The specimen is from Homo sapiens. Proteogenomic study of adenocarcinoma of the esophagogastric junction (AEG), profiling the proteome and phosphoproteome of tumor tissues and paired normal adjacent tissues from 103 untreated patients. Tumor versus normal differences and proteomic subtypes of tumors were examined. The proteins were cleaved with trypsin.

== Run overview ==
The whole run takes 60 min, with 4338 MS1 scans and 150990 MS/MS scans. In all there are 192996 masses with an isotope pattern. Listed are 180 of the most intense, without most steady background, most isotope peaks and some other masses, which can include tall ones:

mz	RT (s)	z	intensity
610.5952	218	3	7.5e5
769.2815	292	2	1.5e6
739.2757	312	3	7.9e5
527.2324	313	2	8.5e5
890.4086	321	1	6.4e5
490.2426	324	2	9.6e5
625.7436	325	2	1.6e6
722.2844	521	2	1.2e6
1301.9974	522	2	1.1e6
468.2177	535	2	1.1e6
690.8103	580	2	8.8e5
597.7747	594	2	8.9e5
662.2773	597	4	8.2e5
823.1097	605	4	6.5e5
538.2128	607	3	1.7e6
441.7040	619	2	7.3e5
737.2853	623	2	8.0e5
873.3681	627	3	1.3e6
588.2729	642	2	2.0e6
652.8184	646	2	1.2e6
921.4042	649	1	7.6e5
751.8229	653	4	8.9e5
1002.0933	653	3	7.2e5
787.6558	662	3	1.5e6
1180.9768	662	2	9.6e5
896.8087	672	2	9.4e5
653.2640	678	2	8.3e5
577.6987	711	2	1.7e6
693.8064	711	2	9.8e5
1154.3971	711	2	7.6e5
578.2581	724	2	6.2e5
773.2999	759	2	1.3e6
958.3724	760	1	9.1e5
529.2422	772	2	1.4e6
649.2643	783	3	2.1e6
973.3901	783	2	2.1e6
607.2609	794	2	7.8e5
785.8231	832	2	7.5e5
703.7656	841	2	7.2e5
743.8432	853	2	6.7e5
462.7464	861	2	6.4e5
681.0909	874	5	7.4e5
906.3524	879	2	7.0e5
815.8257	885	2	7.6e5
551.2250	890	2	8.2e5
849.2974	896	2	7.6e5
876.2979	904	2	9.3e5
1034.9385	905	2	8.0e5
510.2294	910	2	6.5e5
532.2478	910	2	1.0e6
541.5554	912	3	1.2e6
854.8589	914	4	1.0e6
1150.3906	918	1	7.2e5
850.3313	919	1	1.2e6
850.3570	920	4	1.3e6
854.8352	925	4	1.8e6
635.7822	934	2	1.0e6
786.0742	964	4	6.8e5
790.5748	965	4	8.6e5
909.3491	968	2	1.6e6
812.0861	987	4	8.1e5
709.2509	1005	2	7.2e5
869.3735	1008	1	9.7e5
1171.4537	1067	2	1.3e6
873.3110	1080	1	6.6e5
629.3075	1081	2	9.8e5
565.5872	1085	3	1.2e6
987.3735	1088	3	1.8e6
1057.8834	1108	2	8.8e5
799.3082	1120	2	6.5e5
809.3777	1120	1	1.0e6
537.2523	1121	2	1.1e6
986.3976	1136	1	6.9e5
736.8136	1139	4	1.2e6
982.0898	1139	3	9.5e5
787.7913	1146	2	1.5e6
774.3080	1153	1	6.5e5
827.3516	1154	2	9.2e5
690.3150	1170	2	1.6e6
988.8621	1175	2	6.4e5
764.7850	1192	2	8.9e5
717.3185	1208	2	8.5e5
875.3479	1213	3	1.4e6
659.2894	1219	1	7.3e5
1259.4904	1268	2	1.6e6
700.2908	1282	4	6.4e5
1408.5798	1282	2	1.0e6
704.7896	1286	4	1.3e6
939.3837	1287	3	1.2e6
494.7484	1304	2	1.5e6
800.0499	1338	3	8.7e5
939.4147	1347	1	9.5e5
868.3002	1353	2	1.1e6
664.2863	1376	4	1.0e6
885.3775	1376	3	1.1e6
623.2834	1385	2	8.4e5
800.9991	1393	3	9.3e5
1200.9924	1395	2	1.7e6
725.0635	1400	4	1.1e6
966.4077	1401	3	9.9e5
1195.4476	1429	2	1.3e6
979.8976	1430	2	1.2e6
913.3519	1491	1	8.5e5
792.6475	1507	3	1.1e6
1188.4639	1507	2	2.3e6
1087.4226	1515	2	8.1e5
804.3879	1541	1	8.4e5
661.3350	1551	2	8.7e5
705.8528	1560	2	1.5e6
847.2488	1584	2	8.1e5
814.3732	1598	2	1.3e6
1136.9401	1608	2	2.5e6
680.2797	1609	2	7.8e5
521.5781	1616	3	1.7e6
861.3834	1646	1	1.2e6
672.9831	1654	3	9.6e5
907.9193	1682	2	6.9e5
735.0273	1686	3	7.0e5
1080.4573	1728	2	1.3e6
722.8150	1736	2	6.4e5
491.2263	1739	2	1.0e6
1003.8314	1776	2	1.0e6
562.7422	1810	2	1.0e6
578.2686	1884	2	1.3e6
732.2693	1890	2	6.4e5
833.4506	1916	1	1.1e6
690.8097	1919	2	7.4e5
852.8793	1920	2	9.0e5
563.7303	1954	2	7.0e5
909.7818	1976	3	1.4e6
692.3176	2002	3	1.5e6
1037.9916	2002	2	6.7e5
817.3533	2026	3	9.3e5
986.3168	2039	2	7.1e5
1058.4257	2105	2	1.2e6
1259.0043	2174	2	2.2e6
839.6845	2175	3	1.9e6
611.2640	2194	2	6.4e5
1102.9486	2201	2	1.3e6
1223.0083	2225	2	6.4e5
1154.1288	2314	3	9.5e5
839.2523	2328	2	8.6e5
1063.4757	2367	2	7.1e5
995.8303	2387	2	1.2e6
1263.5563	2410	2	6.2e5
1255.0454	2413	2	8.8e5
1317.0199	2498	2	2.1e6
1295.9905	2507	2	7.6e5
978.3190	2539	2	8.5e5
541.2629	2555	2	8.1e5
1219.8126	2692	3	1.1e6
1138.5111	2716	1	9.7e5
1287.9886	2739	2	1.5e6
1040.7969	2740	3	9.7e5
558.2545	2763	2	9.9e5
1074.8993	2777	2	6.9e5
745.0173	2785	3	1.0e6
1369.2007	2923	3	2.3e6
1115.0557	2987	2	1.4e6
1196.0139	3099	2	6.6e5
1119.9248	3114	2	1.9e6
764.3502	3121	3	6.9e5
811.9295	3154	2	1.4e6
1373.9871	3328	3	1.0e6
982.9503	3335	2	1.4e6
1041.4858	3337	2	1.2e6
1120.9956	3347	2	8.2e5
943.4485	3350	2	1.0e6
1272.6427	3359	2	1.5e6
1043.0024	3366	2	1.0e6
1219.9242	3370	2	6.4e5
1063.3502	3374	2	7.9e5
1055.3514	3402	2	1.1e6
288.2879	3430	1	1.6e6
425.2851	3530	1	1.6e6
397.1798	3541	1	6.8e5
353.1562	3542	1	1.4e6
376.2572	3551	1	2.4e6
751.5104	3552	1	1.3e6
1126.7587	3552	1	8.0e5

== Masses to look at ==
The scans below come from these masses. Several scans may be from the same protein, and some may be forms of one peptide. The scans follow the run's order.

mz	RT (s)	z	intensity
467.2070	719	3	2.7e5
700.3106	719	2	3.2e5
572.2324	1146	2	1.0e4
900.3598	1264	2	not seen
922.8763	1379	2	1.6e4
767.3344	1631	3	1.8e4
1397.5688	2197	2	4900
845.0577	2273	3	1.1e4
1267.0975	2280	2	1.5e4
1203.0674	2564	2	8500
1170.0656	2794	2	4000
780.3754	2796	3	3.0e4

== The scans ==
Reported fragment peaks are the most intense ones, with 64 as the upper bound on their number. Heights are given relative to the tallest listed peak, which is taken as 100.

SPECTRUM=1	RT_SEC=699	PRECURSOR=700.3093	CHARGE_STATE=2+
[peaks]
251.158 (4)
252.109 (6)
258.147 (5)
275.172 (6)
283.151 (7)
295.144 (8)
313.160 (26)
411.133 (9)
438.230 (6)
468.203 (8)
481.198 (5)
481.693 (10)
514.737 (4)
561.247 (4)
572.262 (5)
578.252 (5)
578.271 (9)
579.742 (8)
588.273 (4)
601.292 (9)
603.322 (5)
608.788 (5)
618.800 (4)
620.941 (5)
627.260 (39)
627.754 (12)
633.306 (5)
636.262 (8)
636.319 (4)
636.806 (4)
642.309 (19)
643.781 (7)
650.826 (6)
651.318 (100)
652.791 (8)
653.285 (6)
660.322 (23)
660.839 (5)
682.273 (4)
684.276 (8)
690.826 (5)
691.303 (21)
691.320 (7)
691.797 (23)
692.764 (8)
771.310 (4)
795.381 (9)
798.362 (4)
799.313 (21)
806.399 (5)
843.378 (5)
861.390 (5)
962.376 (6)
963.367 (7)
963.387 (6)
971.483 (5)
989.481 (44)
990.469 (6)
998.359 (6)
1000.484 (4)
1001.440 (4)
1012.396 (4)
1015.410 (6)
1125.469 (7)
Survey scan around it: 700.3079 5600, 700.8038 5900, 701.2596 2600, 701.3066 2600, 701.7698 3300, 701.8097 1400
Call: RSS[Phospho]PPGHYYQK, very likely, 85%; RS[Phospho]SPPGHYYQK, long shot, 10%
Source protein: OCIA domain-containing protein 1 (OCIAD1, Q9NX40)
Ion assignments (best match): 258.147 is y2-NH3, 275.172 is y2, 313.160 is b3-H3PO4, 411.133 is b3, 438.230 is y3, 481.693 is b8(2+), 578.271 is b10-H3PO4(2+), 601.292 is y4, 627.260 is b10(2+), 651.318 is parent-H3PO4(2+), 691.303 is parent-H2O(2+), 691.797 is parent-NH3(2+), 795.381 is y6, 799.313 is b7, 962.376 is b8, 963.387 is b8 13C, 989.481 is y8, 1125.469 is b9

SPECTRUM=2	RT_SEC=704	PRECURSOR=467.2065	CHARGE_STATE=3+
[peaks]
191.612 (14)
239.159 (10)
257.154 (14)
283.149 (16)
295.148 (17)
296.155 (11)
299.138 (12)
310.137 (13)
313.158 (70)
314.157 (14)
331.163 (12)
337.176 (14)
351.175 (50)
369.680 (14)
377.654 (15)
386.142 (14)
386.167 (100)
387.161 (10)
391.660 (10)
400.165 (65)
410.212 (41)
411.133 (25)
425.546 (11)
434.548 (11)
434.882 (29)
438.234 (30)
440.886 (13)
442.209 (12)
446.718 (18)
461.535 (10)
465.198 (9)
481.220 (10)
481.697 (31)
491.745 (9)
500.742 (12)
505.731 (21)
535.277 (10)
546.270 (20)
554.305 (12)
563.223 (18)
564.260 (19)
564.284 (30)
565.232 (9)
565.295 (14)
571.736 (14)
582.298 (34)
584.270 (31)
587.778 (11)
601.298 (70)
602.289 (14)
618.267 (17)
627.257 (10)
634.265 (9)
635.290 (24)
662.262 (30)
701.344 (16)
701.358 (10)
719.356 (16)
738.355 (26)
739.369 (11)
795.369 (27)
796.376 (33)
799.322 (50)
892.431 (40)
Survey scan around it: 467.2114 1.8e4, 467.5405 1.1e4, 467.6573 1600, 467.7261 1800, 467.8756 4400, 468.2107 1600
Same neutral mass as scan 1, at another charge and at about the same time. Recurring here: scan 1's b3, b7, b8(2+), b10(2+), y3, y4 and y6.
Call: RSS[Phospho]PPGHYYQK, likely, 70%; RS[Phospho]SPPGHYYQK, long shot, 30%
Source protein: OCIA domain-containing protein 1 (OCIAD1, Q9NX40)
Ion assignments (best match): 313.158 is b3-H3PO4, 351.175 is b7-H3PO4(2+), 369.680 is y5(2+), 386.167 is y9(3+), 400.165 is b7(2+), 410.212 is b4-H3PO4, 411.133 is b3, 434.548 is parent-H3PO4(3+), 438.234 is y3, 446.718 is y7(2+), 461.535 is parent-NH3(3+), 481.697 is b8(2+), 563.223 is b9(2+), 564.284 is b6-H3PO4, 584.270 is y4-NH3, 601.298 is y4, 618.267 is int(PGHYY), 627.257 is b10(2+), 634.265 is a6, 662.262 is b6, 701.344 is b7-H3PO4, 738.355 is y5, 795.369 is y6, 799.322 is b7, 892.431 is y7

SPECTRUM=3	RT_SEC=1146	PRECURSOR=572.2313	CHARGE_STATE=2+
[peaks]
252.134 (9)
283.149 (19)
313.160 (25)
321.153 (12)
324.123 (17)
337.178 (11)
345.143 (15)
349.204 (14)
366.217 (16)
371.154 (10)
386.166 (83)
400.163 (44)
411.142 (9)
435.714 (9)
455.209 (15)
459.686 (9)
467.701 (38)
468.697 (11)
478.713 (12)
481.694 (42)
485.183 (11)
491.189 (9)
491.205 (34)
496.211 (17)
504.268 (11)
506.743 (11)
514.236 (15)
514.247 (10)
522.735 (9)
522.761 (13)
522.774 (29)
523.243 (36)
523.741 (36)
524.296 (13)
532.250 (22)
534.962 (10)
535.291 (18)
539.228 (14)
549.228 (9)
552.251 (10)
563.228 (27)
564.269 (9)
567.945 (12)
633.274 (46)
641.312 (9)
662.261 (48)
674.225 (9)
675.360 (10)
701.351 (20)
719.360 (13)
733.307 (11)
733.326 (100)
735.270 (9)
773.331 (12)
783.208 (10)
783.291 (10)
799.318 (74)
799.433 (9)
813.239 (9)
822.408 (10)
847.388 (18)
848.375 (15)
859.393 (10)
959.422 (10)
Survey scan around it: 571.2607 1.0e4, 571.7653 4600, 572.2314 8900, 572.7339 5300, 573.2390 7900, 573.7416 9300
Against scan 1, the neutral mass is about 256.16 Da lighter. The peaks in common include that scan's b7 and b8(2+). Moved by the same mass: that scan's y4 to 345.143 (y2 here), y6 to 539.228 (y4 here), y8 to 733.326 (y6 here).
Call: RSS[Phospho]PPGHYY, likely, 80%; RS[Phospho]SPPGHYY, long shot, 15%
Source protein: OCIA domain-containing protein 1 (OCIAD1, Q9NX40)
Ion assignments (best match): 252.134 is int(PPG), 313.160 is b3-H3PO4, 345.143 is y2, 400.163 is b7(2+), 481.694 is b8(2+), 523.243 is parent-H3PO4(2+), 523.741 is parent-H3PO4(2+) 13C, 539.228 is y4, 552.251 is int(PPGHY), 563.228 is parent-H2O(2+), 662.261 is b6, 701.351 is b7-H3PO4, 733.326 is y6, 799.318 is b7

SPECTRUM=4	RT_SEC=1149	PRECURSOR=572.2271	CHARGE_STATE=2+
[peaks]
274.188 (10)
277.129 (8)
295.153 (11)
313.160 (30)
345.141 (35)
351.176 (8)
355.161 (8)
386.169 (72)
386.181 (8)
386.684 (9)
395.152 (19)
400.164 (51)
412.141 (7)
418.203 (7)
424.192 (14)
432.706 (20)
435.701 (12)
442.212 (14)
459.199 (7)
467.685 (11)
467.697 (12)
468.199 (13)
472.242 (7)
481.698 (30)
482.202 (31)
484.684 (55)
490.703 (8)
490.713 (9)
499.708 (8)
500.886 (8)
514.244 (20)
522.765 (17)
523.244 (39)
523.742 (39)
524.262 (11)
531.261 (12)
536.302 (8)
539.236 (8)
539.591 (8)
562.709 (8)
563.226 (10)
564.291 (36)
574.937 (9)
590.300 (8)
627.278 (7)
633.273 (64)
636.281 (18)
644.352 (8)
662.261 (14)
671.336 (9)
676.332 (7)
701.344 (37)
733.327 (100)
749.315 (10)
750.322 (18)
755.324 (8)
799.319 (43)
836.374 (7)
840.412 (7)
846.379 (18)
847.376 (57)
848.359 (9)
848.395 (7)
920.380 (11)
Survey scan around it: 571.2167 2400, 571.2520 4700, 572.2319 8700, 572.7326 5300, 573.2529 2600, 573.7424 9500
Against scan 1, the neutral mass is about 256.16 Da lighter. The peaks in common include that scan's b7 and b8(2+). Moved by the same mass: scan 1's y8 to 733.327 (y6 here).
Call: RSS[Phospho]PPGHYY, very likely, 85%; RS[Phospho]SPPGHYY, long shot, 15%
Source protein: OCIA domain-containing protein 1 (OCIAD1, Q9NX40)
Ion assignments (best match): 313.160 is b3-H3PO4, 345.141 is y2, 351.176 is b7-H3PO4(2+), 400.164 is b7(2+), 432.706 is b8-H3PO4(2+), 481.698 is b8(2+), 482.202 is y3, 523.244 is parent-H3PO4(2+), 523.742 is parent-H3PO4(2+) 13C, 563.226 is parent-H2O(2+), 564.291 is b6-H3PO4, 636.281 is y5, 662.261 is b6, 701.344 is b7-H3PO4, 733.327 is y6, 799.319 is b7

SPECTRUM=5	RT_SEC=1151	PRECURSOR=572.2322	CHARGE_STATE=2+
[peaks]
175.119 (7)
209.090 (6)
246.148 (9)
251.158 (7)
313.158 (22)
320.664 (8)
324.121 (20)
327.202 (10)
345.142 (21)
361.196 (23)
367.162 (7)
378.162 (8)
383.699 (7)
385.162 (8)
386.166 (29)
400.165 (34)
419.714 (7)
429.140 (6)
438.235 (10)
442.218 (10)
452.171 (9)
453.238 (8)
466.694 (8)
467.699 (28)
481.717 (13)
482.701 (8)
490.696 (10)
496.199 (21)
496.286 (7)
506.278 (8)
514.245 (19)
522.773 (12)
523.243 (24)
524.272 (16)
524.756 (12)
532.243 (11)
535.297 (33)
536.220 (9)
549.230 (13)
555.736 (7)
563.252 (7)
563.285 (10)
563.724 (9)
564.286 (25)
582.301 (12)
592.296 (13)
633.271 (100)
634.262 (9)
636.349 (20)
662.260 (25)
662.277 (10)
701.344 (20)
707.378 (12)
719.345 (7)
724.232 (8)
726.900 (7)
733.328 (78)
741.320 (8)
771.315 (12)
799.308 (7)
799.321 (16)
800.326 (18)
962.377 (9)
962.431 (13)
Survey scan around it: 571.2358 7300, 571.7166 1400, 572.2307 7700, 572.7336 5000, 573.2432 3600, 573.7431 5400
The same precursor as scan 4 and at about the same time. The peaks in common include that scan's b6, b7, b7(2+), y2 and y6.
Call: RSS[Phospho]PPGHYY, likely, 80%; RS[Phospho]SPPGHYY, long shot, 15%
Source protein: OCIA domain-containing protein 1 (OCIAD1, Q9NX40)
Ion assignments (best match): 313.158 is b3-H3PO4, 345.142 is y2, 367.162 is y6(2+), 400.165 is b7(2+), 523.243 is parent-H3PO4(2+), 563.724 is parent-NH3(2+), 564.286 is b6-H3PO4, 634.262 is a6, 662.260 is b6, 701.344 is b7-H3PO4, 733.328 is y6, 799.321 is b7, 962.377 is b8

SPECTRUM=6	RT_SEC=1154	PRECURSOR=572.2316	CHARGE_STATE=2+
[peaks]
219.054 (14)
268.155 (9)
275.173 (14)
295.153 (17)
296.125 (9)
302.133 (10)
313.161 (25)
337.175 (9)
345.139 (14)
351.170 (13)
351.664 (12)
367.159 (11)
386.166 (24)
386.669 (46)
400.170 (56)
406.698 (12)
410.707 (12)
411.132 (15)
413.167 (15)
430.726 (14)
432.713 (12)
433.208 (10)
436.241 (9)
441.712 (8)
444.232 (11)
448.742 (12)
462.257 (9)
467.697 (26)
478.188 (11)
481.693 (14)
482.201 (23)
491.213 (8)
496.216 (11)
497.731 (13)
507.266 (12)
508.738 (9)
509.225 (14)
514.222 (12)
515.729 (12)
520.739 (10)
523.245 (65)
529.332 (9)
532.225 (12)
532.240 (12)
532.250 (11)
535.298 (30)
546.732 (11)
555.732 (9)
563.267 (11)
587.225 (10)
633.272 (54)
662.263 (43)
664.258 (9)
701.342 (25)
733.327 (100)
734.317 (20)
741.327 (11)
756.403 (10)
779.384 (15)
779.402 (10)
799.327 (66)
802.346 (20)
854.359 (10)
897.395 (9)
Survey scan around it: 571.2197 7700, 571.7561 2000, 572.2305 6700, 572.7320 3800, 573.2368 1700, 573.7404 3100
The same precursor as scan 4 and at about the same time. Recurring here: that scan's b6, b7, b7(2+), b8(2+), y2, y3 and y6.
Call: RSS[Phospho]PPGHYY, likely, 75%; RS[Phospho]SPPGHYY, long shot, 20%
Source protein: OCIA domain-containing protein 1 (OCIAD1, Q9NX40)
Ion assignments (best match): 313.161 is b3-H3PO4, 345.139 is y2, 400.170 is b7(2+), 411.132 is b3, 432.713 is b8-H3PO4(2+), 481.693 is b8(2+), 482.201 is y3, 507.266 is b5-H3PO4, 523.245 is parent-H3PO4(2+), 587.225 is b5-H2O, 662.263 is b6, 701.342 is b7-H3PO4, 733.327 is y6, 799.327 is b7, 802.346 is y7-H3PO4

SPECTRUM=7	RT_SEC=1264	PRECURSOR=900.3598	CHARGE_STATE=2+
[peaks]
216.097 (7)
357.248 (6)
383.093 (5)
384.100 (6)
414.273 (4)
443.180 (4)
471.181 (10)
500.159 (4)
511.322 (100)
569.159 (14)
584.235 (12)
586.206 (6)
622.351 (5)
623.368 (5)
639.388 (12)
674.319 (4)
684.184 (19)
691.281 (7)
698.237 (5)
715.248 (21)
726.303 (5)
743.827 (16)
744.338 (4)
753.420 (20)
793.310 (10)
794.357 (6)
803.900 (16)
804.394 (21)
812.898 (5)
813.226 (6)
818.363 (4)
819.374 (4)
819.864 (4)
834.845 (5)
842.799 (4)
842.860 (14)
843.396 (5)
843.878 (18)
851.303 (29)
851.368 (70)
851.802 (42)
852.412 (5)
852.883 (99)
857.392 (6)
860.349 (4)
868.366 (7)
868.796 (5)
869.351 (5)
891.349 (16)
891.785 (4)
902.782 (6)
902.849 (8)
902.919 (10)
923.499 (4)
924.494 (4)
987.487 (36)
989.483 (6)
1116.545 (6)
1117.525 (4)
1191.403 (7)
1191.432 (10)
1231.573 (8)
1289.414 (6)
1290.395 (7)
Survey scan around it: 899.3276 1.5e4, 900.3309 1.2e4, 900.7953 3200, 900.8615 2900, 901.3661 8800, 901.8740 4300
Call: SQS[Phospho]GEDESM[Oxidation]NQPGPIK, near certain, 98%
Source protein: Peroxisomal ATPase PEX1 (PEX1, O43933)
Ion assignments: 216.097 is b2, 357.248 is y3, 383.093 is b3, 414.273 is y4, 471.181 is b5-H3PO4, 511.322 is y5, 569.159 is b5, 586.206 is b6-H3PO4, 622.351 is y6-NH3, 639.388 is y6, 684.184 is b6, 715.248 is b7-H3PO4, 743.827 is y14-H3PO4(2+), 753.420 is y7, 813.226 is b7, 851.368 is parent-H3PO4(2+), 891.349 is parent-H2O(2+), 987.487 is y9, 1116.545 is y10, 1191.432 is b11-H3PO4, 1231.573 is y11, 1289.414 is b11

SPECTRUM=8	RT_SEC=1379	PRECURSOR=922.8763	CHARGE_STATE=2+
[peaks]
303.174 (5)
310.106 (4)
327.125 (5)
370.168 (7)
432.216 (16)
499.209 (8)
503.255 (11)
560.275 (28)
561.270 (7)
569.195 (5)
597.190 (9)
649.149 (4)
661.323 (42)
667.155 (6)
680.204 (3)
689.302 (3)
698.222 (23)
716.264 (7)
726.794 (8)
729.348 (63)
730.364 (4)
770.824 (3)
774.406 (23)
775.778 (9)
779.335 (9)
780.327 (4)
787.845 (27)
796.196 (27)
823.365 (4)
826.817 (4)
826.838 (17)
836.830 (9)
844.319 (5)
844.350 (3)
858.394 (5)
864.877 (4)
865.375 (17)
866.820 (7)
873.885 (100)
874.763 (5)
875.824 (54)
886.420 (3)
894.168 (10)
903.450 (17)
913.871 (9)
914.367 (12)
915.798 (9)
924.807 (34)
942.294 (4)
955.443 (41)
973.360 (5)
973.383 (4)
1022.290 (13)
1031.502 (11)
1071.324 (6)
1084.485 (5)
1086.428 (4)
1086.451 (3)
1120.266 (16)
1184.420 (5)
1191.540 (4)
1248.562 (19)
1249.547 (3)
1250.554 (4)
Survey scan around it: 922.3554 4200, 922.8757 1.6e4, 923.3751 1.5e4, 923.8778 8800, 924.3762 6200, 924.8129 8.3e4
Call: TAS[Phospho]QEGC[Carbamidomethyl]QELTQEQR, near certain, 98%
Source protein: Peroxisomal ATPase PEX1 (PEX1, O43933)
Ion assignments: 303.174 is y2, 370.168 is b4-H3PO4, 432.216 is y3, 499.209 is b5-H3PO4, 560.275 is y4, 569.195 is a5, 597.190 is b5, 661.323 is y5, 689.302 is y11(2+), 716.264 is b7-H3PO4, 774.406 is y6, 787.845 is y13-H3PO4(2+), 823.365 is y14-H3PO4(2+), 836.830 is y13(2+), 844.319 is b8-H3PO4, 873.885 is parent-H3PO4(2+), 886.420 is y7-NH3, 903.450 is y7, 913.871 is parent-H2O(2+), 914.367 is parent-NH3(2+), 942.294 is b8, 973.360 is b9-H3PO4, 1031.502 is y8, 1071.324 is b9, 1086.451 is b10-H3PO4, 1184.420 is b10, 1191.540 is y9, 1248.562 is y10

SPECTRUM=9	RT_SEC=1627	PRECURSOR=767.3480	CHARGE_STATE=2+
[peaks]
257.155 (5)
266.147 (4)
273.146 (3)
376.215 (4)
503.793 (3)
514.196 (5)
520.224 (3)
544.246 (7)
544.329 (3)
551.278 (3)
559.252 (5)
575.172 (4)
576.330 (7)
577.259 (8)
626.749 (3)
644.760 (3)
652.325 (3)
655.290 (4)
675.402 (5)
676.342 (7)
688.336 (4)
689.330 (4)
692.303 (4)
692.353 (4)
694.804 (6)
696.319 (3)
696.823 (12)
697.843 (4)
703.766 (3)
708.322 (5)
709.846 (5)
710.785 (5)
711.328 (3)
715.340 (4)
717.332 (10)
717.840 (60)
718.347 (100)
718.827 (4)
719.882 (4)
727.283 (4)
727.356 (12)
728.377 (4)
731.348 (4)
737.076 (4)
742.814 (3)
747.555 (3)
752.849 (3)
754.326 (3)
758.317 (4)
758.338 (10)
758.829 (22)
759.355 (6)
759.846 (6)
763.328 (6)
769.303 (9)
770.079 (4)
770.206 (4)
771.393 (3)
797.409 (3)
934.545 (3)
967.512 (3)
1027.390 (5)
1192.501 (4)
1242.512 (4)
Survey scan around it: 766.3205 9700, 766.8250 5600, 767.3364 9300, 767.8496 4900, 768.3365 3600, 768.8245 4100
Call: NRES[Phospho]YEVSLTQK, very likely, 85%
Source protein: OCIA domain-containing protein 1 (OCIAD1, Q9NX40)
Ion assignments: 376.215 is y3, 514.196 is b8-H2O(2+), 559.252 is y9-NH3(2+), 576.330 is y5, 675.402 is y6, 758.338 is parent-H2O(2+), 758.829 is parent-NH3(2+), 967.512 is y8, 1027.390 is b8-H2O, 1242.512 is b10-NH3

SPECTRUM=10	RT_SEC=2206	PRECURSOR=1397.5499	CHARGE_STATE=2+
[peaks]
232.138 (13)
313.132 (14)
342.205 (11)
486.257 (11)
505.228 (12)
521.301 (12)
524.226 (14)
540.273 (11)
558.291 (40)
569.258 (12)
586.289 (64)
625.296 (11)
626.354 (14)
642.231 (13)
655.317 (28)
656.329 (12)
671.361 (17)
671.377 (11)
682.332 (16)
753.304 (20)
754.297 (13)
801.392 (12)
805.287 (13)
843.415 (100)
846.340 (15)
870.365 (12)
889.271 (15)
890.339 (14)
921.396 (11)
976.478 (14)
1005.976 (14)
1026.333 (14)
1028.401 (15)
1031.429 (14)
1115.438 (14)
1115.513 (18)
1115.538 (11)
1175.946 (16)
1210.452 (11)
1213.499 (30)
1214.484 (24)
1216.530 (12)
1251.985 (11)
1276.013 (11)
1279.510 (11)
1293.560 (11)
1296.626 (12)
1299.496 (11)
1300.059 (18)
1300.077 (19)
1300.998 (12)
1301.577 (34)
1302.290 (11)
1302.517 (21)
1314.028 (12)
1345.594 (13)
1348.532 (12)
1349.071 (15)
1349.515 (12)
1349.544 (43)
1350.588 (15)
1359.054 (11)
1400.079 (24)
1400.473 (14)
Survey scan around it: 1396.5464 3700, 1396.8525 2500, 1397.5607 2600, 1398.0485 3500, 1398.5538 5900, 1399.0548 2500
Call: no peptide assigned

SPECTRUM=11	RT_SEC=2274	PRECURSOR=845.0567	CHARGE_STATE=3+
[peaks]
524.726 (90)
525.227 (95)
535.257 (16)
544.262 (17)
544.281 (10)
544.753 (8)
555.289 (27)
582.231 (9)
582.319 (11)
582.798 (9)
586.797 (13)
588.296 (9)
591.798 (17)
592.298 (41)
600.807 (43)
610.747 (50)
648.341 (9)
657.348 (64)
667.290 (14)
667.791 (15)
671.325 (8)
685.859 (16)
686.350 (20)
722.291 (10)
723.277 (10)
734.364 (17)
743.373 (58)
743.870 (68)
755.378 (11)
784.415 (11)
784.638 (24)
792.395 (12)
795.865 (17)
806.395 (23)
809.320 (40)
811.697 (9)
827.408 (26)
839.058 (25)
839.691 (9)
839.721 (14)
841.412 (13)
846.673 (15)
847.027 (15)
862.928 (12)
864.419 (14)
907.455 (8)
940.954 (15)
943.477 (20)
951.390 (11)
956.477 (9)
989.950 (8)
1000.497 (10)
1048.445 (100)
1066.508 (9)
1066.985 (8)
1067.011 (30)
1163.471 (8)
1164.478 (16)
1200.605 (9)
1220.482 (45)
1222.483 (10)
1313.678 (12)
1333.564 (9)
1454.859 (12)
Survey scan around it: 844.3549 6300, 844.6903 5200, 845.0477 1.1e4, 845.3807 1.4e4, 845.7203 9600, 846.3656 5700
Call: KLC[Carbamidomethyl]QPQSTGSLLGDPAASS[Phospho]PPGER, very likely, 95%
Source protein: RNA polymerase II elongation factor ELL (ELL, P55199)
Ion assignments: 524.726 is y10(2+), 525.227 is y10(2+) 13C, 535.257 is b10-H2O(2+), 544.262 is b10(2+), 555.289 is y5, 582.231 is y11(2+), 591.798 is b11-H2O(2+), 592.298 is b11-NH3(2+), 600.807 is b11(2+), 610.747 is y12(2+), 648.341 is b12-H2O(2+), 657.348 is b12(2+), 667.290 is y13(2+), 667.791 is y13(2+) 13C, 685.859 is b13(2+), 722.291 is y6, 734.364 is b14-H2O(2+), 743.373 is b14(2+), 743.870 is b14(2+) 13C, 755.378 is b6, 795.865 is y16(2+), 809.320 is y7, 827.408 is b16(2+), 839.058 is parent-H2O(3+), 862.928 is b17(2+), 940.954 is b19-H3PO4(2+), 943.477 is b8, 951.390 is y9, 989.950 is b19(2+), 1000.497 is b9, 1048.445 is y10, 1066.508 is b22-H3PO4(2+), 1163.471 is y11, 1200.605 is b11, 1220.482 is y12, 1313.678 is b12, 1333.564 is y13

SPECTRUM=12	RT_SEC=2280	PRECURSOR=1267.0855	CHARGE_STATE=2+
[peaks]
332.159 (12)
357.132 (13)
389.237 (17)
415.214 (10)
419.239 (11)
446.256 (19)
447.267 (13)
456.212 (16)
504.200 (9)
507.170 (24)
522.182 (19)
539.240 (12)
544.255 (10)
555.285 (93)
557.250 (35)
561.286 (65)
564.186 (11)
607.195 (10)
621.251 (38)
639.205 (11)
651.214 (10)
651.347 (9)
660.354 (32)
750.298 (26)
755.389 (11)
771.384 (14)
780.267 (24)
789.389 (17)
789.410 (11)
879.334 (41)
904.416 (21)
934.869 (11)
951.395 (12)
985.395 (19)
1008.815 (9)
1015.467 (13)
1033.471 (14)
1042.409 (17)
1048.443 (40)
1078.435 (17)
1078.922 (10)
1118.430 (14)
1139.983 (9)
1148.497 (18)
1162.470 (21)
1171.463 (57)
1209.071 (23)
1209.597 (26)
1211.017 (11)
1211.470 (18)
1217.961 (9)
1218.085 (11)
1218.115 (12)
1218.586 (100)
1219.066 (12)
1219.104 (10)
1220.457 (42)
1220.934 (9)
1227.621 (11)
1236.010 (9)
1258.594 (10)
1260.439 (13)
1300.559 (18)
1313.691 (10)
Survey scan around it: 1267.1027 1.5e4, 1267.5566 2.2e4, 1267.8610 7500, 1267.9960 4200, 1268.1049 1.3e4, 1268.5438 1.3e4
Same neutral mass as scan 11, at another charge and at about the same time. Recurring here: that scan's b6, b12, y5, y9 and y10.
Call: KLC[Carbamidomethyl]QPQSTGSLLGDPAASS[Phospho]PPGER, toss-up, 50%; KLC[Carbamidomethyl]QPQSTGSLLGDPAAS[Phospho]SPPGER, long shot, 5%
Source protein: RNA polymerase II elongation factor ELL (ELL, P55199), if the peptide is right
Ion assignments (best match): 555.285 is y5, 755.389 is b6, 951.395 is y9, 1048.443 is y10, 1218.115 is parent-H3PO4(2+), 1258.594 is parent-NH3(2+), 1313.691 is b12

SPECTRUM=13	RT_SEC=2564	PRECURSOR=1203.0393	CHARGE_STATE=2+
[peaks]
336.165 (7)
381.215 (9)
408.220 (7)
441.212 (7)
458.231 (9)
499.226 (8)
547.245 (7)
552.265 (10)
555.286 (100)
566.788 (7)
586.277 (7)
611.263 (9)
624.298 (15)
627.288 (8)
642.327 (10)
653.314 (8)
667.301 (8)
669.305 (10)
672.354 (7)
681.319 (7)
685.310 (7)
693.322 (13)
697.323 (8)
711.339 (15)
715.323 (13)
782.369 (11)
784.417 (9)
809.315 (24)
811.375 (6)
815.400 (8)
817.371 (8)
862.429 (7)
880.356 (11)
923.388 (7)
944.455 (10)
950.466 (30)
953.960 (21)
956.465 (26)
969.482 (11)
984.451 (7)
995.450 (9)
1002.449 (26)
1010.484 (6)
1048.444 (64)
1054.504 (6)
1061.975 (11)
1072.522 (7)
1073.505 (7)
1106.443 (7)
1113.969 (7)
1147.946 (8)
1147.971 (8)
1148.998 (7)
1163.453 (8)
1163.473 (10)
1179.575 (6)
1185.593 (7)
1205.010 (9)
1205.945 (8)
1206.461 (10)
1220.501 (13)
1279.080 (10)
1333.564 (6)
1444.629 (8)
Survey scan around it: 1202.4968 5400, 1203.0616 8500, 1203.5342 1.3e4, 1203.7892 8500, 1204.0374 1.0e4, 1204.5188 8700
Relative to scan 11, the neutral mass is about 128.08 Da lighter. Shared peaks include scan 11's y5, y7, y10, y11, y12, y13 and y13(2+). Moved by the same mass: scan 11's b6 to 627.288 (b5 here), b11 to 1072.522 (b10 here), b12 to 1185.593 (b11 here).
Call: LC[Carbamidomethyl]QPQSTGSLLGDPAASS[Phospho]PPGER, very likely, 85%; LC[Carbamidomethyl]QPQSTGSLLGDPAAS[Phospho]SPPGER, long shot, 15%
Source protein: RNA polymerase II elongation factor ELL (ELL, P55199)
Ion assignments (best match): 441.212 is y4-NH3, 458.231 is y4, 499.226 is b4, 555.286 is y5, 624.298 is y6-H3PO4, 627.288 is b5, 667.301 is y13(2+), 711.339 is y7-H3PO4, 715.323 is y14-NH3(2+), 782.369 is y8-H3PO4, 809.315 is y7, 880.356 is y8, 950.466 is y10-H3PO4, 1002.449 is y20(2+), 1048.444 is y10, 1054.504 is b10-H2O, 1072.522 is b10, 1163.473 is y11, 1185.593 is b11, 1220.501 is y12, 1333.564 is y13

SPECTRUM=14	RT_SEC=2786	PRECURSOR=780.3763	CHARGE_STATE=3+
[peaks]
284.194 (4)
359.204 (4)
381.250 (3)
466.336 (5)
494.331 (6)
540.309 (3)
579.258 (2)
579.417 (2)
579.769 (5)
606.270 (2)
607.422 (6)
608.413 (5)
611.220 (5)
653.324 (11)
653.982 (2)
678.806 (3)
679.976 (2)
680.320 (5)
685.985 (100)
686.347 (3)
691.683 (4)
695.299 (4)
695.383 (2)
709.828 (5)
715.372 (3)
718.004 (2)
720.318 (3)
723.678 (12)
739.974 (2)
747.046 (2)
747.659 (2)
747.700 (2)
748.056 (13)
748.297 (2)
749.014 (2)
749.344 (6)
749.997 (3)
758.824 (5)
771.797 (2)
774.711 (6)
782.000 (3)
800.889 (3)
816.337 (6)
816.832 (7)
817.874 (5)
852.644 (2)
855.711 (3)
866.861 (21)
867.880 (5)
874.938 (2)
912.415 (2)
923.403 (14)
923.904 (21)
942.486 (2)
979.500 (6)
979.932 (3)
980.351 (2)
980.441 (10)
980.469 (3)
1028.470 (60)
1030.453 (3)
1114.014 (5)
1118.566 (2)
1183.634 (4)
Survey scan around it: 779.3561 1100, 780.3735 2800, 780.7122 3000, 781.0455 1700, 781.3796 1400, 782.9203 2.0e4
Call: LGLPLLTDC[Carbamidomethyl]AQPSRPHGS[Phospho]PSR, likely, 80%; LGLPLLTDC[Carbamidomethyl]AQPS[Phospho]RPHGSPSR, long shot, 10%
Source protein: RNA polymerase II elongation factor ELL (ELL, P55199)
Ion assignments (best match): 284.194 is b3, 359.204 is y3, 381.250 is b4, 466.336 is a5, 494.331 is b5, 579.258 is y10(2+), 579.417 is a6, 607.422 is b6, 678.806 is y12(2+), 685.985 is y18(3+), 709.828 is y13-H3PO4(2+), 723.678 is y19(3+), 758.824 is y13(2+), 774.711 is parent-NH3(3+), 816.337 is y14(2+), 816.832 is y14(2+) 13C, 817.874 is y15-H3PO4(2+), 866.861 is y15(2+), 923.403 is y16(2+), 923.904 is y16(2+) 13C, 979.500 is y18-H3PO4(2+), 979.932 is y17(2+), 1028.470 is y18(2+)

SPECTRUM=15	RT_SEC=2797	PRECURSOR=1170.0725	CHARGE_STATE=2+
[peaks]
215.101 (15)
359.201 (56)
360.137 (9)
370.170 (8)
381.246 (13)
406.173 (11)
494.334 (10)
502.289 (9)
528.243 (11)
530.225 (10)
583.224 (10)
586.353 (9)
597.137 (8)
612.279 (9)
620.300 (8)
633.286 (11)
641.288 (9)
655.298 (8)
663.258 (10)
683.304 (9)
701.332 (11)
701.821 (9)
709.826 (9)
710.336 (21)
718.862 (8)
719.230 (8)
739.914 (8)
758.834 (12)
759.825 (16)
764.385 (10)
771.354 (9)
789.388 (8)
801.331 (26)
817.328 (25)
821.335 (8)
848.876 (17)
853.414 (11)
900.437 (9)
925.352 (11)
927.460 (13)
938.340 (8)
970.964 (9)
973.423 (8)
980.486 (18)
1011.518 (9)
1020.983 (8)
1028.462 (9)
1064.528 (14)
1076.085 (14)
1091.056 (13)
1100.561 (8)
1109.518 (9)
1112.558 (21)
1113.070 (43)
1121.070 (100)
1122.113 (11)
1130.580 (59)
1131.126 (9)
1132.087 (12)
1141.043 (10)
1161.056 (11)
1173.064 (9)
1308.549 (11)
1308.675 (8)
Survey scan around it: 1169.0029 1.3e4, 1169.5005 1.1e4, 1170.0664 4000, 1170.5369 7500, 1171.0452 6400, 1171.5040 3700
Call: LGLPLLTDC[Carbamidomethyl]AQPSRPHGS[Phospho]PSR, very likely, 90%
Source protein: RNA polymerase II elongation factor ELL (ELL, P55199)
Ion assignments: 359.201 is y3, 381.246 is b4, 494.334 is b5, 583.224 is y5, 709.826 is y13-H3PO4(2+), 758.834 is y13(2+), 817.328 is y7, 973.423 is y8, 1028.462 is y18(2+), 1064.528 is y20-H3PO4(2+), 1121.070 is parent-H3PO4(2+), 1161.056 is parent-H2O(2+)

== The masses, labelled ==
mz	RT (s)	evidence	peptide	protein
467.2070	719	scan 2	RSS[Phospho]PPGHYYQK (site uncertain)	OCIAD1
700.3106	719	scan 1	RSS[Phospho]PPGHYYQK (site uncertain)	OCIAD1
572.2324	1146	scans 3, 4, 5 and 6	RSS[Phospho]PPGHYY (site uncertain)	OCIAD1
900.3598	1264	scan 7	SQS[Phospho]GEDESM[Oxidation]NQPGPIK	PEX1
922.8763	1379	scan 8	TAS[Phospho]QEGC[Carbamidomethyl]QELTQEQR	PEX1
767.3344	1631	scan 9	NRES[Phospho]YEVSLTQK	OCIAD1
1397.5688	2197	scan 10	not assigned	-
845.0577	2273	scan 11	KLC[Carbamidomethyl]QPQSTGSLLGDPAASS[Phospho]PPGER	ELL
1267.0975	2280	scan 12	KLC[Carbamidomethyl]QPQSTGSLLGDPAASS[Phospho]PPGER (uncertain)	ELL, if the peptide is right
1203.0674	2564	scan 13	LC[Carbamidomethyl]QPQSTGSLLGDPAASS[Phospho]PPGER (site uncertain)	ELL
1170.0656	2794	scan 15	LGLPLLTDC[Carbamidomethyl]AQPSRPHGS[Phospho]PSR	ELL
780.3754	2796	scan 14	LGLPLLTDC[Carbamidomethyl]AQPSRPHGS[Phospho]PSR (site uncertain)	ELL

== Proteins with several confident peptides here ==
- Scans 1, 2, 3, 4, 5, 6 and 9: 3 peptides of OCIA domain-containing protein 1 (OCIAD1, Q9NX40). These scans cover residues 121-131 and 206-217 of its 245 residues.
- Scans 7 and 8: 2 peptides of Peroxisomal ATPase PEX1 (PEX1, O43933). These scans cover residues 1179-1193 and 1209-1224 of its 1283 residues.
- Scans 11, 13, 14 and 15: 3 peptides of RNA polymerase II elongation factor ELL (ELL, P55199). These scans cover residues 291-314 and 425-445 of its 621 residues. Scan 12 may belong here too.